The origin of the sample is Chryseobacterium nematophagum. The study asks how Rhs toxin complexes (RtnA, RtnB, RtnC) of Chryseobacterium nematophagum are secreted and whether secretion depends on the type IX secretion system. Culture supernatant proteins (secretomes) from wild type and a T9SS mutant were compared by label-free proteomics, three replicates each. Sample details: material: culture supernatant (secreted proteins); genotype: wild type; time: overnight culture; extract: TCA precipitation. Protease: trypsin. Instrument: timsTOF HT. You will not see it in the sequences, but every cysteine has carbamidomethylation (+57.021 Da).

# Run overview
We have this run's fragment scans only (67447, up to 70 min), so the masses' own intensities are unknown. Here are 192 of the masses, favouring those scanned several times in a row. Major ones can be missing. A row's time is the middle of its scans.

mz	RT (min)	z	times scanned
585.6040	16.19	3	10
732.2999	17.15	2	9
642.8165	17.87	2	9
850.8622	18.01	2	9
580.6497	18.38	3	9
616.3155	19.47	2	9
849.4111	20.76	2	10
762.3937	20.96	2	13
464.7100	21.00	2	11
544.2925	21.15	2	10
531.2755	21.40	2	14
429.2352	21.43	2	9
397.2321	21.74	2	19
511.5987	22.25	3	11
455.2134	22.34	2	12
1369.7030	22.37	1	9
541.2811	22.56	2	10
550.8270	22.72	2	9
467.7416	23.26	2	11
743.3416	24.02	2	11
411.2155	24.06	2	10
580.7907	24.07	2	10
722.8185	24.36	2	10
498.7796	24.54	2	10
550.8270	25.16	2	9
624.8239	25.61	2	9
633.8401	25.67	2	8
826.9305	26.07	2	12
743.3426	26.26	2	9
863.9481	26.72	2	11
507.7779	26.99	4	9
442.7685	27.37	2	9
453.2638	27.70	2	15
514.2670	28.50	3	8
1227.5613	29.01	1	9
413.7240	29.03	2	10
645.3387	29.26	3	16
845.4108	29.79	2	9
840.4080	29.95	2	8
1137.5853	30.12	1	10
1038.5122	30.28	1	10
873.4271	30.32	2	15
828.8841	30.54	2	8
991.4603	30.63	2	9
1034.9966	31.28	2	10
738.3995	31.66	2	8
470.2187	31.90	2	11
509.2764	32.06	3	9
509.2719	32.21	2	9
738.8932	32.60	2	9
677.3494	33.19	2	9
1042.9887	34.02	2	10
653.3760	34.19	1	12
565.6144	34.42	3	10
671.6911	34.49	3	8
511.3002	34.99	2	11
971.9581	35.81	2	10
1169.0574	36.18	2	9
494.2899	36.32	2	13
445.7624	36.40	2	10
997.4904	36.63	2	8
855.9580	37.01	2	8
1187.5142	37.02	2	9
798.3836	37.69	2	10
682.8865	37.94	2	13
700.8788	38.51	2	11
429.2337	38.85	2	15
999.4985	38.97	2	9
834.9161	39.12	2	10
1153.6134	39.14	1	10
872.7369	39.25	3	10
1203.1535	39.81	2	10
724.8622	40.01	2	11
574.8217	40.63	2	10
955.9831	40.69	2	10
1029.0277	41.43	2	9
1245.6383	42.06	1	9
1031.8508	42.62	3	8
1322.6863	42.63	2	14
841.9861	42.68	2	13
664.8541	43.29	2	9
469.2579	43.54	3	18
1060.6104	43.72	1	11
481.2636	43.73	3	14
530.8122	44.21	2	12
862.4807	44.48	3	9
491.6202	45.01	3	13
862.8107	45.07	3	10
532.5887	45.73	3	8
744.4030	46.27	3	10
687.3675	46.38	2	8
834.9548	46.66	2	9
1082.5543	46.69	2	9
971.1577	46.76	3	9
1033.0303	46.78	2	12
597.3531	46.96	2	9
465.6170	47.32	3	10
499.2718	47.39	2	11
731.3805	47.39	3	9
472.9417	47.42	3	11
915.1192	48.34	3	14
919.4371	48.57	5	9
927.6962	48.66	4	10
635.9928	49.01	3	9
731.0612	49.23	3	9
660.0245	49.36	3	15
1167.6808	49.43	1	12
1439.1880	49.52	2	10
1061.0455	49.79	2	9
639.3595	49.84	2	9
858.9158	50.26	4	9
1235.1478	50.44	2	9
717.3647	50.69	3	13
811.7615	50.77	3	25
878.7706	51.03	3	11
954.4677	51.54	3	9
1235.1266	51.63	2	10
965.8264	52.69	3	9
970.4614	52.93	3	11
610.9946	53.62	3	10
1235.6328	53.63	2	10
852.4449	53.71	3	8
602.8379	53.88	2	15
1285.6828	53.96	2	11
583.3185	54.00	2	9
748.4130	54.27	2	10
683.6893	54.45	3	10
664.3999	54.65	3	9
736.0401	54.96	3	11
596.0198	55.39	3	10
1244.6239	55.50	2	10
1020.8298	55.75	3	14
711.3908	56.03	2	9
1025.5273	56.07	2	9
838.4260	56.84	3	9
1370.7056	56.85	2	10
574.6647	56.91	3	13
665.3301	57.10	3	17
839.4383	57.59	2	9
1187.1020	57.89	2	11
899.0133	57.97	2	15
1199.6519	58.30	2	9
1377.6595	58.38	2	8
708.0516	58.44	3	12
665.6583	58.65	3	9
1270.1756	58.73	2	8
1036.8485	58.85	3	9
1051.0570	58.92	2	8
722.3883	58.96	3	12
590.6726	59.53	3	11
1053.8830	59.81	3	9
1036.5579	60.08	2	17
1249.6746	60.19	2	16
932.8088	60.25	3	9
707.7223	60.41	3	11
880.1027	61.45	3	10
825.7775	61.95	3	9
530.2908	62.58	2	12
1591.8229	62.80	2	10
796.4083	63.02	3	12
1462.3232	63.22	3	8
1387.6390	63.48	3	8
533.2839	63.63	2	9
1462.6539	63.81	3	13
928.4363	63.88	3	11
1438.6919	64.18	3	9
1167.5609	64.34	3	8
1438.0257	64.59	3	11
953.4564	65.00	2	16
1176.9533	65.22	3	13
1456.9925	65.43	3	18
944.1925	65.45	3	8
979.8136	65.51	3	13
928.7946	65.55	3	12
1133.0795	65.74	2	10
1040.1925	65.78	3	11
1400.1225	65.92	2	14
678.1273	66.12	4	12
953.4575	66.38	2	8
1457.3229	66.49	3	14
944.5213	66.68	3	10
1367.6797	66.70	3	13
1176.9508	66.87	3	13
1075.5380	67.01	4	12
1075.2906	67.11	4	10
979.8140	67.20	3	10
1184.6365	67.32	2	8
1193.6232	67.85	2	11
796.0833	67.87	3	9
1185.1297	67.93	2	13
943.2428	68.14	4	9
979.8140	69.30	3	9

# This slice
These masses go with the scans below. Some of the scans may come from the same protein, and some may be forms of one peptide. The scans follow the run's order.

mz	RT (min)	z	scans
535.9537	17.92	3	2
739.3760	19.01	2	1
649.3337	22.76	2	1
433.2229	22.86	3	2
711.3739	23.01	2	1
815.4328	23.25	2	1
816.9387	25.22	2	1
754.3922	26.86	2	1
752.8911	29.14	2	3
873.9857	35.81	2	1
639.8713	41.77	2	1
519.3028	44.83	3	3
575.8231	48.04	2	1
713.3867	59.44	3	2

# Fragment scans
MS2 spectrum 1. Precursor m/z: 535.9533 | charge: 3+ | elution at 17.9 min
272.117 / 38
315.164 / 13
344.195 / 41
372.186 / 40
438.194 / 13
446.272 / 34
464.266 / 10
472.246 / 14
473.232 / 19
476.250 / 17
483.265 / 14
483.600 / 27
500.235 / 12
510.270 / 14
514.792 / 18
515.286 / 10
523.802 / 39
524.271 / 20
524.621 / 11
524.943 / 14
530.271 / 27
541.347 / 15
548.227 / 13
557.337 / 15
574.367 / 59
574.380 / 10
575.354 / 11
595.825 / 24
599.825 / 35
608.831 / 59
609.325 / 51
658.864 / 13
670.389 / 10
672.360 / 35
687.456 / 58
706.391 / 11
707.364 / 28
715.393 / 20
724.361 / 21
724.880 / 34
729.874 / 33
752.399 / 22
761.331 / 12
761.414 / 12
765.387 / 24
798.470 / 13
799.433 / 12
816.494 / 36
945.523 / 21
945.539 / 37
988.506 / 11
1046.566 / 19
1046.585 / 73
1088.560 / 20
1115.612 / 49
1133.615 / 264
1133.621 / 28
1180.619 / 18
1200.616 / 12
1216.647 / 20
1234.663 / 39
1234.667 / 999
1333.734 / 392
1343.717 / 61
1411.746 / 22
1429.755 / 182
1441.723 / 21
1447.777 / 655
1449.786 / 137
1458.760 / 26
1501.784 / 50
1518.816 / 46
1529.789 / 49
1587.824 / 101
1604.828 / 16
Sequence: SANVTSTEEIKGNKK
Match probability: 99%
From: LysM peptidoglycan-binding domain-containing protein (D1632_03620, A0A3M7LFW1)
Identified fragments: {"a4": 344.20, "b4": 372.19, "y4": 446.27, "y8-18(2+)": 464.27, "b5": 473.23, "y13(3+)": 483.27, "y9-18(2+)": 514.79, "y9-17(2+)": 515.29, "y9(2+)": 523.80, "prec-17(3+)": 530.27, "y5-17": 557.34, "y5": 574.37, "y11-18(2+)": 608.83, "y11-17(2+)": 609.33, "y12-17(2+)": 658.86, "y6": 687.46, "y13-18(2+)": 715.39, "y7": 816.49, "y8": 945.54, "y9": 1046.59, "y10-18": 1115.61, "y10": 1133.62, "y11-18": 1216.65, "y11": 1234.66, "y12": 1333.73, "y13-18": 1429.76, "b14-18": 1441.72, "y13": 1447.78, "y14-17": 1501.78, "y14": 1518.82}

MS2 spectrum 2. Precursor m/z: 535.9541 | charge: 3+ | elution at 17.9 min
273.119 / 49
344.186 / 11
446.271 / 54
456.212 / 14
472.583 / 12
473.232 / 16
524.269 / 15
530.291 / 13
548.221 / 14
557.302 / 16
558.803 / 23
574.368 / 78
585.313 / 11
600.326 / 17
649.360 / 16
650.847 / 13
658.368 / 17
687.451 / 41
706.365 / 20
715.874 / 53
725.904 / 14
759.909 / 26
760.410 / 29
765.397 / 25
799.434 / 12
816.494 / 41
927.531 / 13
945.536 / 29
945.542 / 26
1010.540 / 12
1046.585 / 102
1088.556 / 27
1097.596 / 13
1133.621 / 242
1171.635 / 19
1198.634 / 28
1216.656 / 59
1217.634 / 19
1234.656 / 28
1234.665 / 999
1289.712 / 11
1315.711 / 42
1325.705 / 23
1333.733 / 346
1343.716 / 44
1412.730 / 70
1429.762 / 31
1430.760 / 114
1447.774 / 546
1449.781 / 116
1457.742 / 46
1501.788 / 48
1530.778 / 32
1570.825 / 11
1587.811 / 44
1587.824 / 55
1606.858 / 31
The same precursor as scan 1 and at about the same time. Recurring here: scan 1's y6, y7, y8, y9, y10, y11, y12 and y13.
Sequence: SANVTSTEEIKGNKK
Match probability: 99%
From: LysM peptidoglycan-binding domain-containing protein (D1632_03620, A0A3M7LFW1)
Identified fragments: {"b3": 273.12, "y4": 446.27, "b5-17": 456.21, "b5": 473.23, "y10-17(2+)": 558.80, "y5": 574.37, "y12-18(2+)": 658.37, "y6": 687.45, "y13-17(2+)": 715.87, "y14(2+)": 759.91, "y14(2+) M+1": 760.41, "y7": 816.49, "y8-18": 927.53, "y8": 945.54, "y9": 1046.59, "y10": 1133.62, "y11-18": 1216.66, "y11-17": 1217.63, "y11": 1234.67, "y12-18": 1315.71, "y12": 1333.73, "y13-18": 1429.76, "y13-17": 1430.76, "y13": 1447.77, "y14-17": 1501.79}

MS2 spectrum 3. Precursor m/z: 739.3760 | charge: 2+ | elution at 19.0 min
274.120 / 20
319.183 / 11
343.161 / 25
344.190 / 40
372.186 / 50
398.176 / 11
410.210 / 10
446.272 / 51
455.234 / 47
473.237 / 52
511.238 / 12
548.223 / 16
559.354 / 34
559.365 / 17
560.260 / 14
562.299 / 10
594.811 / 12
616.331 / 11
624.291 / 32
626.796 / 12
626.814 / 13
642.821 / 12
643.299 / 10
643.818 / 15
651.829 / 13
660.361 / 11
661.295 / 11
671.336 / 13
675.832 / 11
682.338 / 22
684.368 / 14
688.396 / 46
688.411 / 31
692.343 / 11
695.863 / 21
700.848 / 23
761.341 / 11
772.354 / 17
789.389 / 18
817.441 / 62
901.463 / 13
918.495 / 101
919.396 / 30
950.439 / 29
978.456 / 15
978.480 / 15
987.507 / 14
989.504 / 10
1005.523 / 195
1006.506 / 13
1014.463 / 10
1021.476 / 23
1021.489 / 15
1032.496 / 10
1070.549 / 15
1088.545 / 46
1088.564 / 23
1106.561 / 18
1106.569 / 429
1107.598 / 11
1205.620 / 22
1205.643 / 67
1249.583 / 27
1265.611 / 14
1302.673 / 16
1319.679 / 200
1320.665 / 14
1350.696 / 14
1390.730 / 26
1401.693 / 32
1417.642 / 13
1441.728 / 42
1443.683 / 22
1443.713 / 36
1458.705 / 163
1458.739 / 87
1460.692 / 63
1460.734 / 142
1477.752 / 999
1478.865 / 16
Relative to scan 1, this peptide measures about 128.10 Da lighter. The peaks in common include that scan's b4 and b5. Shifted by that mass: that scan's y5 to 446.27 (y4 here), y6 to 559.35 (y5 here), y7 to 688.40 (y6 here), y8 to 817.44 (y7 here), y9 to 918.50 (y8 here).
Sequence: SANVTSTEEIKGNK
Match probability: 99%
From: LysM peptidoglycan-binding domain-containing protein (D1632_03620, A0A3M7LFW1)
Identified fragments: {"a4": 344.19, "b4": 372.19, "y4": 446.27, "b5-18": 455.23, "b5": 473.24, "y5": 559.35, "b6": 560.26, "y11-17(2+)": 594.81, "b7-18": 643.30, "y12-17(2+)": 651.83, "y6": 688.40, "y13(2+)": 695.86, "b8-18": 772.35, "y7": 817.44, "y8-17": 901.46, "y8": 918.50, "b9": 919.40, "y9-18": 987.51, "y9": 1005.52, "b10-18": 1014.46, "b10": 1032.50, "y10-18": 1088.56, "y10": 1106.57, "y11": 1205.64, "y12-17": 1302.67, "y12": 1319.68, "y13": 1390.73, "prec": 1477.75}

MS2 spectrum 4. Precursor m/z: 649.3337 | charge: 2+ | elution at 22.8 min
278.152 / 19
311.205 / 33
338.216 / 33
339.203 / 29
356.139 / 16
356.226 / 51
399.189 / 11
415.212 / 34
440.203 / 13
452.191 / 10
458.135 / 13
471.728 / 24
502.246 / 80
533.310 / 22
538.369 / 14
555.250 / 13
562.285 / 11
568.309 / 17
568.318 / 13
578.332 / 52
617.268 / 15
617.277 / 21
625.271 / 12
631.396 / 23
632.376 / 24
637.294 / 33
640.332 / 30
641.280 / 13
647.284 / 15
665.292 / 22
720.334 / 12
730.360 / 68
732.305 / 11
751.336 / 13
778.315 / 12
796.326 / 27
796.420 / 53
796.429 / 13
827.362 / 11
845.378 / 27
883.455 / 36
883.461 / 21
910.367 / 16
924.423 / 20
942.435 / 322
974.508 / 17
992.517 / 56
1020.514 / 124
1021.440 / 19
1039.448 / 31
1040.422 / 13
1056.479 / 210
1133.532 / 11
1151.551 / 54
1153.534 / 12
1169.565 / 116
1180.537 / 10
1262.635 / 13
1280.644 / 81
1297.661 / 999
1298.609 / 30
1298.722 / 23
Sequence: KLNPDLDSHMK
Match probability: 99%
From: LysM peptidoglycan-binding domain-containing protein (D1632_03620, A0A3M7LFW1)
Identified fragments: {"y2": 278.15, "b3-18": 338.22, "b3-17": 339.20, "internal SHM": 356.14, "b3": 356.23, "y3": 415.21, "y8(2+)": 471.73, "y4": 502.25, "b5": 568.31, "y5": 617.27, "prec-18(2+)": 640.33, "internal PDLDSH": 665.29, "y6": 730.36, "b7": 796.42, "y7-18": 827.36, "y7": 845.38, "b8": 883.46, "y8-18": 924.42, "y8": 942.44, "a9": 992.52, "b9": 1020.51, "y9-17": 1039.45, "y9": 1056.48, "b10-18": 1133.53, "b10": 1151.55, "y10": 1169.57, "prec": 1297.66}

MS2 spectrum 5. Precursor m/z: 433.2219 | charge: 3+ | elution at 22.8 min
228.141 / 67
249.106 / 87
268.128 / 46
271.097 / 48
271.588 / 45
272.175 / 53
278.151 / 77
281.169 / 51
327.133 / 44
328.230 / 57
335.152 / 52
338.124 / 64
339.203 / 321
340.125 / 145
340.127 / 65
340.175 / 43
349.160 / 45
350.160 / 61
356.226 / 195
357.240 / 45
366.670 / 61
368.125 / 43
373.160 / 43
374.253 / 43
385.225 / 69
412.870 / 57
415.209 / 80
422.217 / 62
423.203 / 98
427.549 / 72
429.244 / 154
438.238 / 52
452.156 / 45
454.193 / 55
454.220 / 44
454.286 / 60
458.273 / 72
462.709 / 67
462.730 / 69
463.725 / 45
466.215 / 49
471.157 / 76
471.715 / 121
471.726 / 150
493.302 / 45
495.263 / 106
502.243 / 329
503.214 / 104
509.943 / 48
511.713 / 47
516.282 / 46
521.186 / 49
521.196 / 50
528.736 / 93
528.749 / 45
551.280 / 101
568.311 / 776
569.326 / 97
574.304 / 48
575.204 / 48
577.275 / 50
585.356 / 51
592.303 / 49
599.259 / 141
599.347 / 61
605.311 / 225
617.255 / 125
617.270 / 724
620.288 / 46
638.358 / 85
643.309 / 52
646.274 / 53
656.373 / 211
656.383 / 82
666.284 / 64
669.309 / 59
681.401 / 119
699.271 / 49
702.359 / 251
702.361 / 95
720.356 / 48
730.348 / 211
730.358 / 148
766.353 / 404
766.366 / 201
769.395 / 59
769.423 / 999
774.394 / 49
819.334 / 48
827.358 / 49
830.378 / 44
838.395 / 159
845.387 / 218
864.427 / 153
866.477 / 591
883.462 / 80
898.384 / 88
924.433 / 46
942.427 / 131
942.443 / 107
The same neutral mass as scan 4, in a different charge state and at about the same time. The peaks in common include that scan's y2, y3, y4, y5, y6, y7, y8 and y8(2+).
Sequence: KLNPDLDSHMK
Match probability: 99%
From: LysM peptidoglycan-binding domain-containing protein (D1632_03620, A0A3M7LFW1)
Identified fragments: {"y2": 278.15, "internal NPD": 327.13, "a3": 328.23, "b3-17": 339.20, "internal DSH": 340.13, "b3": 356.23, "y3": 415.21, "y7(2+)": 423.20, "prec-17(3+)": 427.55, "y8-18(2+)": 462.71, "y8(2+)": 471.73, "y4": 502.24, "y9(2+)": 528.75, "b5-17": 551.28, "b5": 568.31, "y5-18": 599.26, "y5": 617.27, "b6": 681.40, "y6": 730.36, "y7-18": 827.36, "y7": 845.39, "b8": 883.46, "y8-18": 924.43, "y8": 942.44}

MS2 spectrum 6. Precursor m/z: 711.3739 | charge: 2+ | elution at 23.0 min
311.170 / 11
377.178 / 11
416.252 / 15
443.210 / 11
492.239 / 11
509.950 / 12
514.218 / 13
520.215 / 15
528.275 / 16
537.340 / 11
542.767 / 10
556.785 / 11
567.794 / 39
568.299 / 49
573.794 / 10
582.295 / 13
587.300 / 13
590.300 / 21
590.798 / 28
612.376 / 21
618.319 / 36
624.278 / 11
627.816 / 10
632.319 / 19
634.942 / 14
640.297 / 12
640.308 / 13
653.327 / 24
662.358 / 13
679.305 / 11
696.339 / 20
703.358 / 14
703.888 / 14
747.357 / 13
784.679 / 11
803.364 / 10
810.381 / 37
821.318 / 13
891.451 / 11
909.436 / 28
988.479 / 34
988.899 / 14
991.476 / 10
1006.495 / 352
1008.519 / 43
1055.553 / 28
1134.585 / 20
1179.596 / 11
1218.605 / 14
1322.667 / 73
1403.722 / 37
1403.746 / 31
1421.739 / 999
Sequence: VSTKPVNNSQYGK
Match probability: 99%
From: LysM peptidoglycan-binding domain-containing protein (D1632_03620, A0A3M7LFW1)
Identified fragments: {"internal PVN": 311.17, "b4": 416.25, "b10(2+)": 528.28, "y10(2+)": 567.79, "y10(2+) M+1": 568.30, "y5": 582.30, "b6": 612.38, "y11(2+)": 618.32, "internal PVNNSQ": 640.31, "y12-17(2+)": 653.33, "y6-17": 679.31, "y6": 696.34, "y7": 810.38, "y8": 909.44, "y9-18": 988.48, "y9": 1006.50, "b10": 1055.55, "y10": 1134.59, "b11": 1218.61, "y12": 1322.67, "prec": 1421.74}

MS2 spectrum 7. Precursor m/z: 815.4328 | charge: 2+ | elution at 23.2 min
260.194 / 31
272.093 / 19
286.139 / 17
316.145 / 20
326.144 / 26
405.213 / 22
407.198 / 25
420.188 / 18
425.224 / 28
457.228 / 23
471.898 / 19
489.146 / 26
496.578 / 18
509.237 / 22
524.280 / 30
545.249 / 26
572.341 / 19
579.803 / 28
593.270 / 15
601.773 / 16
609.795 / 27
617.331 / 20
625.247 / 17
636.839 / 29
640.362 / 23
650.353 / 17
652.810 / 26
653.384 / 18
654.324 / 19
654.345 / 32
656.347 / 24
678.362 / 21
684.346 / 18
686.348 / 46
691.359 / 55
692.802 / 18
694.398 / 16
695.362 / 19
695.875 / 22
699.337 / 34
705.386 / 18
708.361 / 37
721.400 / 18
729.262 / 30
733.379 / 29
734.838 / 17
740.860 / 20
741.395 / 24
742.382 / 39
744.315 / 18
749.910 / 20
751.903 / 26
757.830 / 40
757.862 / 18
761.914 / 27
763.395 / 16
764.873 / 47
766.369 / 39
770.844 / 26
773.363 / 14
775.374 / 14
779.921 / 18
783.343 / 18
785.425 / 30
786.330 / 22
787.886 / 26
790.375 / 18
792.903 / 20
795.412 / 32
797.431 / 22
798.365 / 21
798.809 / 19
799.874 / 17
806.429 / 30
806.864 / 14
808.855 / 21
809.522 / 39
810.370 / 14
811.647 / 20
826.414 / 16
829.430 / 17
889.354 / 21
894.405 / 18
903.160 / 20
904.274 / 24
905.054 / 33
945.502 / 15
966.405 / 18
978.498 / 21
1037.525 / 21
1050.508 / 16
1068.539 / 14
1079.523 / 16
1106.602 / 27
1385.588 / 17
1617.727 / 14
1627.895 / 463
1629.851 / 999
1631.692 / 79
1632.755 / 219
Sequence: SHTVVKGDTPYNIAK
Match probability: 90%
From: LysM peptidoglycan-binding domain-containing protein (D1632_03620, A0A3M7LFW1)
Identified fragments: {"b3": 326.14, "b4-18": 407.20, "b5": 524.28, "y6": 705.39, "b14-18(2+)": 733.38, "b14(2+)": 742.38, "y14-17(2+)": 763.40, "y7": 806.43, "y9": 978.50, "y10": 1106.60, "prec": 1629.85}

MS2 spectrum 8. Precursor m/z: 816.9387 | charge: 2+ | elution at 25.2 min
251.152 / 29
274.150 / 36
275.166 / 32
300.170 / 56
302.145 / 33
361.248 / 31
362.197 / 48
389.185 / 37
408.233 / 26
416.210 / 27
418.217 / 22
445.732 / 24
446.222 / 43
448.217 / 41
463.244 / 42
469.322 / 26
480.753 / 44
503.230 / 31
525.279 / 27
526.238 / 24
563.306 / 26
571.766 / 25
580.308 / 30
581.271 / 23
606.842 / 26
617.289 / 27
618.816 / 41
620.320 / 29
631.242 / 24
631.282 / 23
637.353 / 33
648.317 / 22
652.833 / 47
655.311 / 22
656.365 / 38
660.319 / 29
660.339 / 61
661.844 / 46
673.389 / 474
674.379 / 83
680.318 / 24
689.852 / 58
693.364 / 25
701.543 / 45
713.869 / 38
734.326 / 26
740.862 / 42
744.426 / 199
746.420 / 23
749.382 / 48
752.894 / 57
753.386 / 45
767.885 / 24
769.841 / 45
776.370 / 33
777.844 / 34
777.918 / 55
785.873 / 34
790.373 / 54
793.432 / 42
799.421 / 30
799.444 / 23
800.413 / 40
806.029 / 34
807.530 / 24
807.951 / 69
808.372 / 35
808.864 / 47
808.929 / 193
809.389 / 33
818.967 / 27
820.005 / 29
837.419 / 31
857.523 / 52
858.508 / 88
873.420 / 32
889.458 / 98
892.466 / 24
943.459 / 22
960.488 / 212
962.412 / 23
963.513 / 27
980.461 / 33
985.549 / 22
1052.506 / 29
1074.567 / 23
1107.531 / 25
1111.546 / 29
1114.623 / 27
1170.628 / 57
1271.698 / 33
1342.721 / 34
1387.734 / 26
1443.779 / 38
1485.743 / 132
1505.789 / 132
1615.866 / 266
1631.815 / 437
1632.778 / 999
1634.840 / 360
Sequence: KYGGNQQLAPITNTK
Match probability: 99%
From: LysM peptidoglycan-binding domain-containing protein (D1632_03620, A0A3M7LFW1)
Identified fragments: {"b2-18": 274.15, "y3": 362.20, "b4-17": 389.19, "y4-17": 446.22, "y4": 463.24, "b9(2+)": 480.75, "b5-17": 503.23, "a6": 620.32, "b6-17": 631.28, "b6": 648.32, "y6-17": 656.37, "y6": 673.39, "b13(2+)": 693.36, "y7": 744.43, "y14(2+)": 752.89, "b7": 776.37, "y8": 857.52, "b8": 889.46, "b9-17": 943.46, "b9": 960.49, "y9": 985.55, "b11": 1170.63, "b12": 1271.70}

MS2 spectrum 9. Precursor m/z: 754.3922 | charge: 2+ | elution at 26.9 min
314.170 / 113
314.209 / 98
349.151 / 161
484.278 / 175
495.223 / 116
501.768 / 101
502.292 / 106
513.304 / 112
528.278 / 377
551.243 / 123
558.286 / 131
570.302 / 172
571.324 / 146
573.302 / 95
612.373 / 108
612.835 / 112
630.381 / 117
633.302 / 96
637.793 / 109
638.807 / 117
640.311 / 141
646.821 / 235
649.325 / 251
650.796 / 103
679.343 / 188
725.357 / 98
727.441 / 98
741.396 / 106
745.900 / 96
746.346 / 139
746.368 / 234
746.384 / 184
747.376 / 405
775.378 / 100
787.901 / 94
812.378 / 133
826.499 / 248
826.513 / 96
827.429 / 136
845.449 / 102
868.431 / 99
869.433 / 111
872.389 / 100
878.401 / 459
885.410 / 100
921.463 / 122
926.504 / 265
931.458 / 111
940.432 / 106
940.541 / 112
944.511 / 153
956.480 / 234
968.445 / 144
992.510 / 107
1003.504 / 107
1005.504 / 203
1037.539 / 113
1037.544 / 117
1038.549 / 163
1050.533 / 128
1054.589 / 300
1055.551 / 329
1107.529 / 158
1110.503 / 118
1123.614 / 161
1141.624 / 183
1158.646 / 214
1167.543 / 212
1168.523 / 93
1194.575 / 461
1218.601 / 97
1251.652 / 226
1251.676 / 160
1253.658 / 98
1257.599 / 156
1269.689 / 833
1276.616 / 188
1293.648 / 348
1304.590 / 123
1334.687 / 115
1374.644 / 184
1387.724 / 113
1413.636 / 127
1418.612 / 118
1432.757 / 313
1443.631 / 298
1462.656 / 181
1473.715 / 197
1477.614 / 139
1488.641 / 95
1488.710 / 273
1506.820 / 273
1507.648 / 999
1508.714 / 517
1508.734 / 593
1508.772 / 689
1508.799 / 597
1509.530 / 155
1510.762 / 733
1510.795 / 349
Sequence: TIVSTKPVNNSQYG
Match probability: 99%
From: LysM peptidoglycan-binding domain-containing protein (D1632_03620, A0A3M7LFW1)
Identified fragments: {"b3": 314.21, "y3-18": 349.15, "b5-18": 484.28, "b5": 502.29, "b11(2+)": 571.32, "b6-18": 612.37, "b6": 630.38, "y12-17(2+)": 638.81, "internal PVNNSQ": 640.31, "b7": 727.44, "b8": 826.50, "y8": 878.40, "b9": 940.54, "b10-17": 1037.54, "b10": 1054.59, "y10": 1107.53, "b11-18": 1123.61, "b11": 1141.62, "y11": 1194.58, "b12-18": 1251.68, "b12": 1269.69, "y12-17": 1276.62, "y12": 1293.65, "b13": 1432.76}

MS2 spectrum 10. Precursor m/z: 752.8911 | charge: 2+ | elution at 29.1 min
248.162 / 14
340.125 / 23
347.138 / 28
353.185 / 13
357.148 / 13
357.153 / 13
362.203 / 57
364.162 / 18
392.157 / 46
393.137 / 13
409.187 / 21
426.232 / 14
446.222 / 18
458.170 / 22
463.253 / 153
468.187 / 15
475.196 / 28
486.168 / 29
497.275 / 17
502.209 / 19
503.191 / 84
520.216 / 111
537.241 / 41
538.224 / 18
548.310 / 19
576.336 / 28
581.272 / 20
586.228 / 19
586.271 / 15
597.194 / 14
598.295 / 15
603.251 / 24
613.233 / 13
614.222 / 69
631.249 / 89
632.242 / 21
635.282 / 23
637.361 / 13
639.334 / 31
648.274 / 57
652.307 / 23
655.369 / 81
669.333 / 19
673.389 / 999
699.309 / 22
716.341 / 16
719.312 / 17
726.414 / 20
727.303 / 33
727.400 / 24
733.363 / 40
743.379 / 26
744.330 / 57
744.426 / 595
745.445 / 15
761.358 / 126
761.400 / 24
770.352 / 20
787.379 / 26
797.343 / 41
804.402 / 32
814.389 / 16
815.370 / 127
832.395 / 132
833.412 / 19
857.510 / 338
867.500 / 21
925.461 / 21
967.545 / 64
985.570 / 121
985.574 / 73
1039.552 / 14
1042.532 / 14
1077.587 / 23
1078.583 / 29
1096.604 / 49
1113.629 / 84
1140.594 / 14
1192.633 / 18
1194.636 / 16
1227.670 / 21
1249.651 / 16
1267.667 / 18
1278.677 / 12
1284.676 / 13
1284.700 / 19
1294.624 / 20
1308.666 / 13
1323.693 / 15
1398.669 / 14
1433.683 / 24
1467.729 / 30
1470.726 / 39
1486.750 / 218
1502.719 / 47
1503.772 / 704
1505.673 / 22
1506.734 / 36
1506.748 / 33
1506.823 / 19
Compared with scan 8, the neutral mass is about 128.10 Da lighter. Shared peaks include that scan's y3, y4, y6, y7, y8 and y9. Shifted by that mass: that scan's b6 to 520.22 (b5 here), b7 to 648.27 (b6 here), b8 to 761.36 (b7 here), b9 to 832.40 (b8 here), b11 to 1042.53 (b10 here).
Sequence: YGGNQQLAPITNTK
Match probability: 99%
From: LysM peptidoglycan-binding domain-containing protein (D1632_03620, A0A3M7LFW1)
Identified fragments: {"y2": 248.16, "internal GGNQ": 357.15, "y3": 362.20, "a4": 364.16, "b4": 392.16, "internal PITN": 426.23, "y4-17": 446.22, "y4": 463.25, "b5-18": 502.21, "b5-17": 503.19, "b5": 520.22, "y10-18(2+)": 548.31, "y5": 576.34, "b6-17": 631.25, "b6": 648.27, "y6": 673.39, "y7-18": 726.41, "y7-17": 727.40, "a7": 733.36, "b7-17": 744.33, "y7": 744.43, "b7": 761.36, "a8": 804.40, "b8-18": 814.39, "b8-17": 815.37, "b8": 832.40, "y8": 857.51, "y9": 985.57, "b10": 1042.53, "y10-17": 1096.60, "y10": 1113.63, "y11": 1227.67, "y12-17": 1267.67, "y12": 1284.70, "y13-18": 1323.69}

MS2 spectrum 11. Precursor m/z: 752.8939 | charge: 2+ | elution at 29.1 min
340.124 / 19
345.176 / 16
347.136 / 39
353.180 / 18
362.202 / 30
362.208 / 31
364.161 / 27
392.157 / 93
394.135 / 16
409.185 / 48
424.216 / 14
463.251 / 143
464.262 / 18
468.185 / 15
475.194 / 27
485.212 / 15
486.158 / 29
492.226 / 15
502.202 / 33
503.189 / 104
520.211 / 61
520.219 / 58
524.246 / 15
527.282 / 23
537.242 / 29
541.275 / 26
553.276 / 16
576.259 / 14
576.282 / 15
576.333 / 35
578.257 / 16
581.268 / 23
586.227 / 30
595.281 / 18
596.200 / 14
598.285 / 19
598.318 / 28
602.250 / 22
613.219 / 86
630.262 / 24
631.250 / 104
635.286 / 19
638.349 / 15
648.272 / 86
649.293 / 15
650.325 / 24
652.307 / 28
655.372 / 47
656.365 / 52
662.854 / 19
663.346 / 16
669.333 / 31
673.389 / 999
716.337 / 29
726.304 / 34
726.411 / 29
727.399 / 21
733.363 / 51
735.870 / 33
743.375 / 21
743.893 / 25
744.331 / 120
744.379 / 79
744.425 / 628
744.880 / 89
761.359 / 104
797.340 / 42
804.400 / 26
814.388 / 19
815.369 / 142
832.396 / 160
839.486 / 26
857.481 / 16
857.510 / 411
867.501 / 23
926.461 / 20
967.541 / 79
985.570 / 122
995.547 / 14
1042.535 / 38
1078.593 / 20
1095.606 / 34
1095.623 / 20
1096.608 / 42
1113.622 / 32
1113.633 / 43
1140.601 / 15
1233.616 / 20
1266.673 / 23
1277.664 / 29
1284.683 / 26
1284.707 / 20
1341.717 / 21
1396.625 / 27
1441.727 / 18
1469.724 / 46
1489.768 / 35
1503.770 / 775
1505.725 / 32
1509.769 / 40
Same precursor as scan 10 and at about the same time. Recurring here: that scan's y4, y5, y6, y7, y8, y9, y10 and y12.
Sequence: YGGNQQLAPITNTK
Match probability: 99%
From: LysM peptidoglycan-binding domain-containing protein (D1632_03620, A0A3M7LFW1)
Identified fragments: {"y3-17": 345.18, "y3": 362.20, "a4": 364.16, "b4": 392.16, "y4": 463.25, "b5-18": 502.20, "b5-17": 503.19, "b5": 520.21, "internal PITNT": 527.28, "y5": 576.33, "b6-18": 630.26, "b6-17": 631.25, "b6": 648.27, "y6-18": 655.37, "y6-17": 656.37, "y13-17(2+)": 662.85, "y6": 673.39, "y7-18": 726.41, "y7-17": 727.40, "a7": 733.36, "prec-18(2+)": 743.89, "b7-17": 744.33, "prec-17(2+)": 744.38, "y7": 744.43, "prec-17(2+) M+1": 744.88, "b7": 761.36, "a8": 804.40, "b8-18": 814.39, "b8-17": 815.37, "b8": 832.40, "y8-18": 839.49, "y8": 857.51, "y9": 985.57, "b10": 1042.54, "y10-18": 1095.62, "y10-17": 1096.61, "y10": 1113.62, "y12-18": 1266.67, "y12": 1284.68, "y13": 1341.72}

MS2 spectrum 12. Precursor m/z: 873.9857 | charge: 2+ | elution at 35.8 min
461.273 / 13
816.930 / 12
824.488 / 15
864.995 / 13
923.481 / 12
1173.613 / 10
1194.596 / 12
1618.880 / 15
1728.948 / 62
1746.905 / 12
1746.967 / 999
Sequence: KPLLTAAEGEYIVQSK
Match probability: 90%
From: LysM peptidoglycan-binding domain-containing protein (D1632_03620, A0A3M7LFW1)
Identified fragments: {"y4": 461.27, "b8": 824.49, "y8": 923.48, "b11": 1173.61, "y11": 1194.60, "y15": 1618.88, "prec": 1746.97}

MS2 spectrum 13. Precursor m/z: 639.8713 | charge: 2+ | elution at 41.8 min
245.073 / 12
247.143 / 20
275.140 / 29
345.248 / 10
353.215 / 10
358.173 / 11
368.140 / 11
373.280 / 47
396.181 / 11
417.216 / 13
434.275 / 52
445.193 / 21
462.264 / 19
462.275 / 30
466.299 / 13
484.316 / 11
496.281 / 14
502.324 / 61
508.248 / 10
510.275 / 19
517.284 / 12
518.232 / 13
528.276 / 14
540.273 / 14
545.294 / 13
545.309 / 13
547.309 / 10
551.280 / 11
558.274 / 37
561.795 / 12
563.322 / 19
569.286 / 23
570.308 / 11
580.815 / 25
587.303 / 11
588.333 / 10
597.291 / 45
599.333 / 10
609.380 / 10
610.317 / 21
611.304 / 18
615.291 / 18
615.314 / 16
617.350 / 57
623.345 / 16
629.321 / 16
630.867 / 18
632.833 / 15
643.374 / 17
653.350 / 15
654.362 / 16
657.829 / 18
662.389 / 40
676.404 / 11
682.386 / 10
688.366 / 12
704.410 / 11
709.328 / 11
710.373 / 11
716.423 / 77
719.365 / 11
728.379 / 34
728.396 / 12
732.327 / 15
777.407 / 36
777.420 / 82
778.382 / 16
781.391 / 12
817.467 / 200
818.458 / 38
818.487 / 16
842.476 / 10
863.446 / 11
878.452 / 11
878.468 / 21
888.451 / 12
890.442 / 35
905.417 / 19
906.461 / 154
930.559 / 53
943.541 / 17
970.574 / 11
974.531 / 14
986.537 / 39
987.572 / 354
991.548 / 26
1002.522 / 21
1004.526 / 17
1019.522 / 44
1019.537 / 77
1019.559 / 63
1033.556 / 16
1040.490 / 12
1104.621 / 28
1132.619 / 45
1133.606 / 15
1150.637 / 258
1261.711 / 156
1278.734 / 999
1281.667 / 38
Sequence: KYGITVDELLK
Match probability: 99%
From: LysM peptidoglycan-binding domain-containing protein (D1632_03620, A0A3M7LFW1)
Identified fragments: {"b2-17": 275.14, "y3": 373.28, "a4": 434.28, "internal TVDE": 445.19, "b4": 462.28, "y4-18": 484.32, "y4": 502.32, "b9(2+)": 510.28, "b5-18": 545.31, "b5": 563.32, "y5-18": 599.33, "y5": 617.35, "prec-18(2+)": 630.87, "b6": 662.39, "y6": 716.42, "b7": 777.42, "y7": 817.47, "a8": 878.47, "b8-18": 888.45, "b8": 906.46, "y8": 930.56, "y9": 987.57, "a9": 991.55, "b9-17": 1002.52, "b9": 1019.54, "b10": 1132.62, "y10-17": 1133.61, "y10": 1150.64, "prec": 1278.73}

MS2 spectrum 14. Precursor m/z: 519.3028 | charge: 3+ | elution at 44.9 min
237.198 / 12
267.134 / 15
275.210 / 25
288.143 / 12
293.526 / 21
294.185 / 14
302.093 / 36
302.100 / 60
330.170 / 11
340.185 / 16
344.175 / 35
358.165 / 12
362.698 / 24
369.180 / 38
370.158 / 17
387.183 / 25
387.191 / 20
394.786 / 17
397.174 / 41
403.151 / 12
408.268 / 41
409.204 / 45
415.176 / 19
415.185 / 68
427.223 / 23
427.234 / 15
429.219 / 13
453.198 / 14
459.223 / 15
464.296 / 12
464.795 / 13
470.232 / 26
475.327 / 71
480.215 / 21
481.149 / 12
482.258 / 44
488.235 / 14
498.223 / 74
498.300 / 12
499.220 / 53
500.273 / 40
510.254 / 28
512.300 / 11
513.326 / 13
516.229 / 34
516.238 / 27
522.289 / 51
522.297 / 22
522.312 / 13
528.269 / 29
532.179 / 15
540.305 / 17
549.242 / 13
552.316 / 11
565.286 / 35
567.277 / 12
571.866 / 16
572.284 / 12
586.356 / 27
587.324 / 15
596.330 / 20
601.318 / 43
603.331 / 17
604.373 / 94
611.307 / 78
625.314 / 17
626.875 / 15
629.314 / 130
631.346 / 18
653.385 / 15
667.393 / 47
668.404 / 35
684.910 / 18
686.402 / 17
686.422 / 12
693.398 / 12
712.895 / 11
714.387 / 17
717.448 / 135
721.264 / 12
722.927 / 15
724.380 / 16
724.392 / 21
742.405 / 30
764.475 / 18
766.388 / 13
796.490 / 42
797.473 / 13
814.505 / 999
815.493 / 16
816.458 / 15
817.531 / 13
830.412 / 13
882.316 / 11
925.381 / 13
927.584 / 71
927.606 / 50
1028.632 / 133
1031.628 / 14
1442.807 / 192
Sequence: IGDEITLPLESIKK
Match probability: 99%
From: LysM peptidoglycan-binding domain-containing protein (D1632_03620, A0A3M7LFW1)
Identified fragments: {"y2": 275.21, "internal GDE": 302.10, "internal PLE": 340.19, "a4": 387.19, "b4-18": 397.17, "b4": 415.19, "internal PLES": 427.22, "y8(2+)": 464.30, "y8(2+) M+1": 464.80, "y4": 475.33, "a5": 500.27, "b5-18": 510.25, "b5": 528.27, "internal PLESI": 540.31, "y5-18": 586.36, "a6": 601.32, "y5": 604.37, "b6-18": 611.31, "y11-18(2+)": 626.88, "b6": 629.31, "y12(2+)": 693.40, "y13-18(2+)": 712.90, "y6": 717.45, "b7-18": 724.39, "b7": 742.41, "y7-18": 796.49, "y7-17": 797.47, "y7": 814.51, "y8": 927.58, "y9": 1028.63, "y13": 1442.81}

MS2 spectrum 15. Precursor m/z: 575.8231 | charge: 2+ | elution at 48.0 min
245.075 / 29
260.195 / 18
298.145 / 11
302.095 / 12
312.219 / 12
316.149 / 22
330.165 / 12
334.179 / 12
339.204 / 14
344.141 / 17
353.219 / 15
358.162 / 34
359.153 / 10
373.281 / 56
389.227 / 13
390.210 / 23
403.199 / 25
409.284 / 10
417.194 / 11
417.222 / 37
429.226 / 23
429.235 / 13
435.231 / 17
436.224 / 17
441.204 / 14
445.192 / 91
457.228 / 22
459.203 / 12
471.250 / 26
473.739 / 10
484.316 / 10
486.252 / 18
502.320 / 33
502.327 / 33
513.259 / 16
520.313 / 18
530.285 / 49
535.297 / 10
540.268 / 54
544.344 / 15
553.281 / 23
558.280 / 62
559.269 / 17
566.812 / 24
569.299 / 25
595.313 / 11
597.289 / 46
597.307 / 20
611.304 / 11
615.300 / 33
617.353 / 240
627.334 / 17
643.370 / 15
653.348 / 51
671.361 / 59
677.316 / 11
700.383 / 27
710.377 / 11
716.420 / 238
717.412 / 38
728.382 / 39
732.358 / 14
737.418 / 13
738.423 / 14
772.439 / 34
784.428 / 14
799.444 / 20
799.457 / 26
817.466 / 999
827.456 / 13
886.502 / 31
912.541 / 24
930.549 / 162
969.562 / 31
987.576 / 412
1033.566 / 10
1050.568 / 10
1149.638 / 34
Relative to scan 13, this peptide measures about 128.10 Da lighter. Recurring here: scan 13's y3, y4, y5, y6, y7, y8 and y9. Shifted by that mass: scan 13's b4 to 334.18 (b3 here), b5 to 435.23 (b4 here).
Sequence: YGITVDELLK
Match probability: 99%
From: LysM peptidoglycan-binding domain-containing protein (D1632_03620, A0A3M7LFW1)
Identified fragments: {"y2": 260.20, "internal TVD": 316.15, "b3": 334.18, "internal DEL": 358.16, "y3": 373.28, "internal ITVD": 429.24, "b4": 435.23, "internal TVDE": 445.19, "internal VDEL": 457.23, "y4-18": 484.32, "y4": 502.33, "prec-18(2+)": 566.81, "y5": 617.35, "y6": 716.42, "y7-18": 799.46, "y7": 817.47, "y8-18": 912.54, "y8": 930.55, "y9-18": 969.56, "y9": 987.58}

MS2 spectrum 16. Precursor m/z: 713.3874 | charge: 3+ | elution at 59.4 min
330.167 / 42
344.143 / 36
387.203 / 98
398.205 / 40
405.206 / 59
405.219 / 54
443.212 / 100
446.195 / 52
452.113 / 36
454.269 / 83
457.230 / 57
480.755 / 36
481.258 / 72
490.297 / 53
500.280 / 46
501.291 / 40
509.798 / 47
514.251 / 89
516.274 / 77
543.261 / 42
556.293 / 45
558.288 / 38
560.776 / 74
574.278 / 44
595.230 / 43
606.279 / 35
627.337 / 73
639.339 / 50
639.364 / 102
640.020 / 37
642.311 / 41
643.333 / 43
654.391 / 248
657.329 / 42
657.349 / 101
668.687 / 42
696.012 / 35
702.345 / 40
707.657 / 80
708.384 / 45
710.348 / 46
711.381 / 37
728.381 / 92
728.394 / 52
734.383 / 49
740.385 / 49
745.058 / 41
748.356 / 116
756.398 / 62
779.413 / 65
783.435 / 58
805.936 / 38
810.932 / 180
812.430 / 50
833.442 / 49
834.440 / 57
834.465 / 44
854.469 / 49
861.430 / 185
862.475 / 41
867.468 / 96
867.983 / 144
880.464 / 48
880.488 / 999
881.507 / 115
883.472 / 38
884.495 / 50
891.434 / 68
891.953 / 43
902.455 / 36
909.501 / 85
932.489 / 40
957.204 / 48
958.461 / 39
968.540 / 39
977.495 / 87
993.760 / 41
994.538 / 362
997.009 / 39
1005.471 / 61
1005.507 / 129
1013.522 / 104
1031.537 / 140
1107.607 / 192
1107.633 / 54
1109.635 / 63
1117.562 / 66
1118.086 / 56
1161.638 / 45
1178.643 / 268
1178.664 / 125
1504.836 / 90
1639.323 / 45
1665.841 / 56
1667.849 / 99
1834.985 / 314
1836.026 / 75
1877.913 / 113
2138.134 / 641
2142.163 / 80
Sequence: FGVTIDDLVALNPELSHGLK
Match probability: 99%
From: LysM peptidoglycan-binding domain-containing protein (D1632_03620, A0A3M7LFW1)
Identified fragments: {"internal TID": 330.17, "internal IDD": 344.14, "b4-18": 387.20, "b4": 405.22, "internal DDLV": 443.21, "y4": 454.27, "internal IDDL": 457.23, "b5-18": 500.28, "y12(2+)": 639.36, "y6": 654.39, "b7": 748.36, "y7": 783.44, "y15(2+)": 810.93, "a8": 833.44, "b8": 861.43, "y8-18": 862.48, "y16(2+)": 867.47, "y8": 880.49, "b17-18(2+)": 902.46, "y9-17": 977.50, "y9": 994.54, "b10-18": 1013.52, "b10": 1031.54, "y10": 1107.61, "y11-17": 1161.64, "y11": 1178.64, "b16-17": 1667.85, "y17": 1834.99, "prec": 2138.13}

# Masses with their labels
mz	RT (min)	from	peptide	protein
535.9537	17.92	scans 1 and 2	SANVTSTEEIKGNKK	LysM peptidoglycan-binding domain-containing protein (A0A3M7LFW1)
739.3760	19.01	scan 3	SANVTSTEEIKGNK	LysM peptidoglycan-binding domain-containing protein (A0A3M7LFW1)
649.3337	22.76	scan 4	KLNPDLDSHMK	LysM peptidoglycan-binding domain-containing protein (A0A3M7LFW1)
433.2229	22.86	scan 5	KLNPDLDSHMK	LysM peptidoglycan-binding domain-containing protein (A0A3M7LFW1)
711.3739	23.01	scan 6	VSTKPVNNSQYGK	LysM peptidoglycan-binding domain-containing protein (A0A3M7LFW1)
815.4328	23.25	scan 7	SHTVVKGDTPYNIAK	LysM peptidoglycan-binding domain-containing protein (A0A3M7LFW1)
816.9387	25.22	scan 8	KYGGNQQLAPITNTK	LysM peptidoglycan-binding domain-containing protein (A0A3M7LFW1)
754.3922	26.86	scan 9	TIVSTKPVNNSQYG	LysM peptidoglycan-binding domain-containing protein (A0A3M7LFW1)
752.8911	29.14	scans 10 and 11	YGGNQQLAPITNTK	LysM peptidoglycan-binding domain-containing protein (A0A3M7LFW1)
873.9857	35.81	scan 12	KPLLTAAEGEYIVQSK	LysM peptidoglycan-binding domain-containing protein (A0A3M7LFW1)
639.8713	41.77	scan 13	KYGITVDELLK	LysM peptidoglycan-binding domain-containing protein (A0A3M7LFW1)
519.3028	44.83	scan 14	IGDEITLPLESIKK	LysM peptidoglycan-binding domain-containing protein (A0A3M7LFW1)
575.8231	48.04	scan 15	YGITVDELLK	LysM peptidoglycan-binding domain-containing protein (A0A3M7LFW1)
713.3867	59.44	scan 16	FGVTIDDLVALNPELSHGLK	LysM peptidoglycan-binding domain-containing protein (A0A3M7LFW1)

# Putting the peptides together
- Scans 1, 2, 3, 4, 5, 6, 7, 8, 9, 10, 11, 12, 13, 14, 15 and 16: 13 peptides of LysM peptidoglycan-binding domain-containing protein (D1632_03620, A0A3M7LFW1). These scans cover residues 10-35, 64-78, 103-141, 149-164, 204-218 and 261-280 of its 632 residues.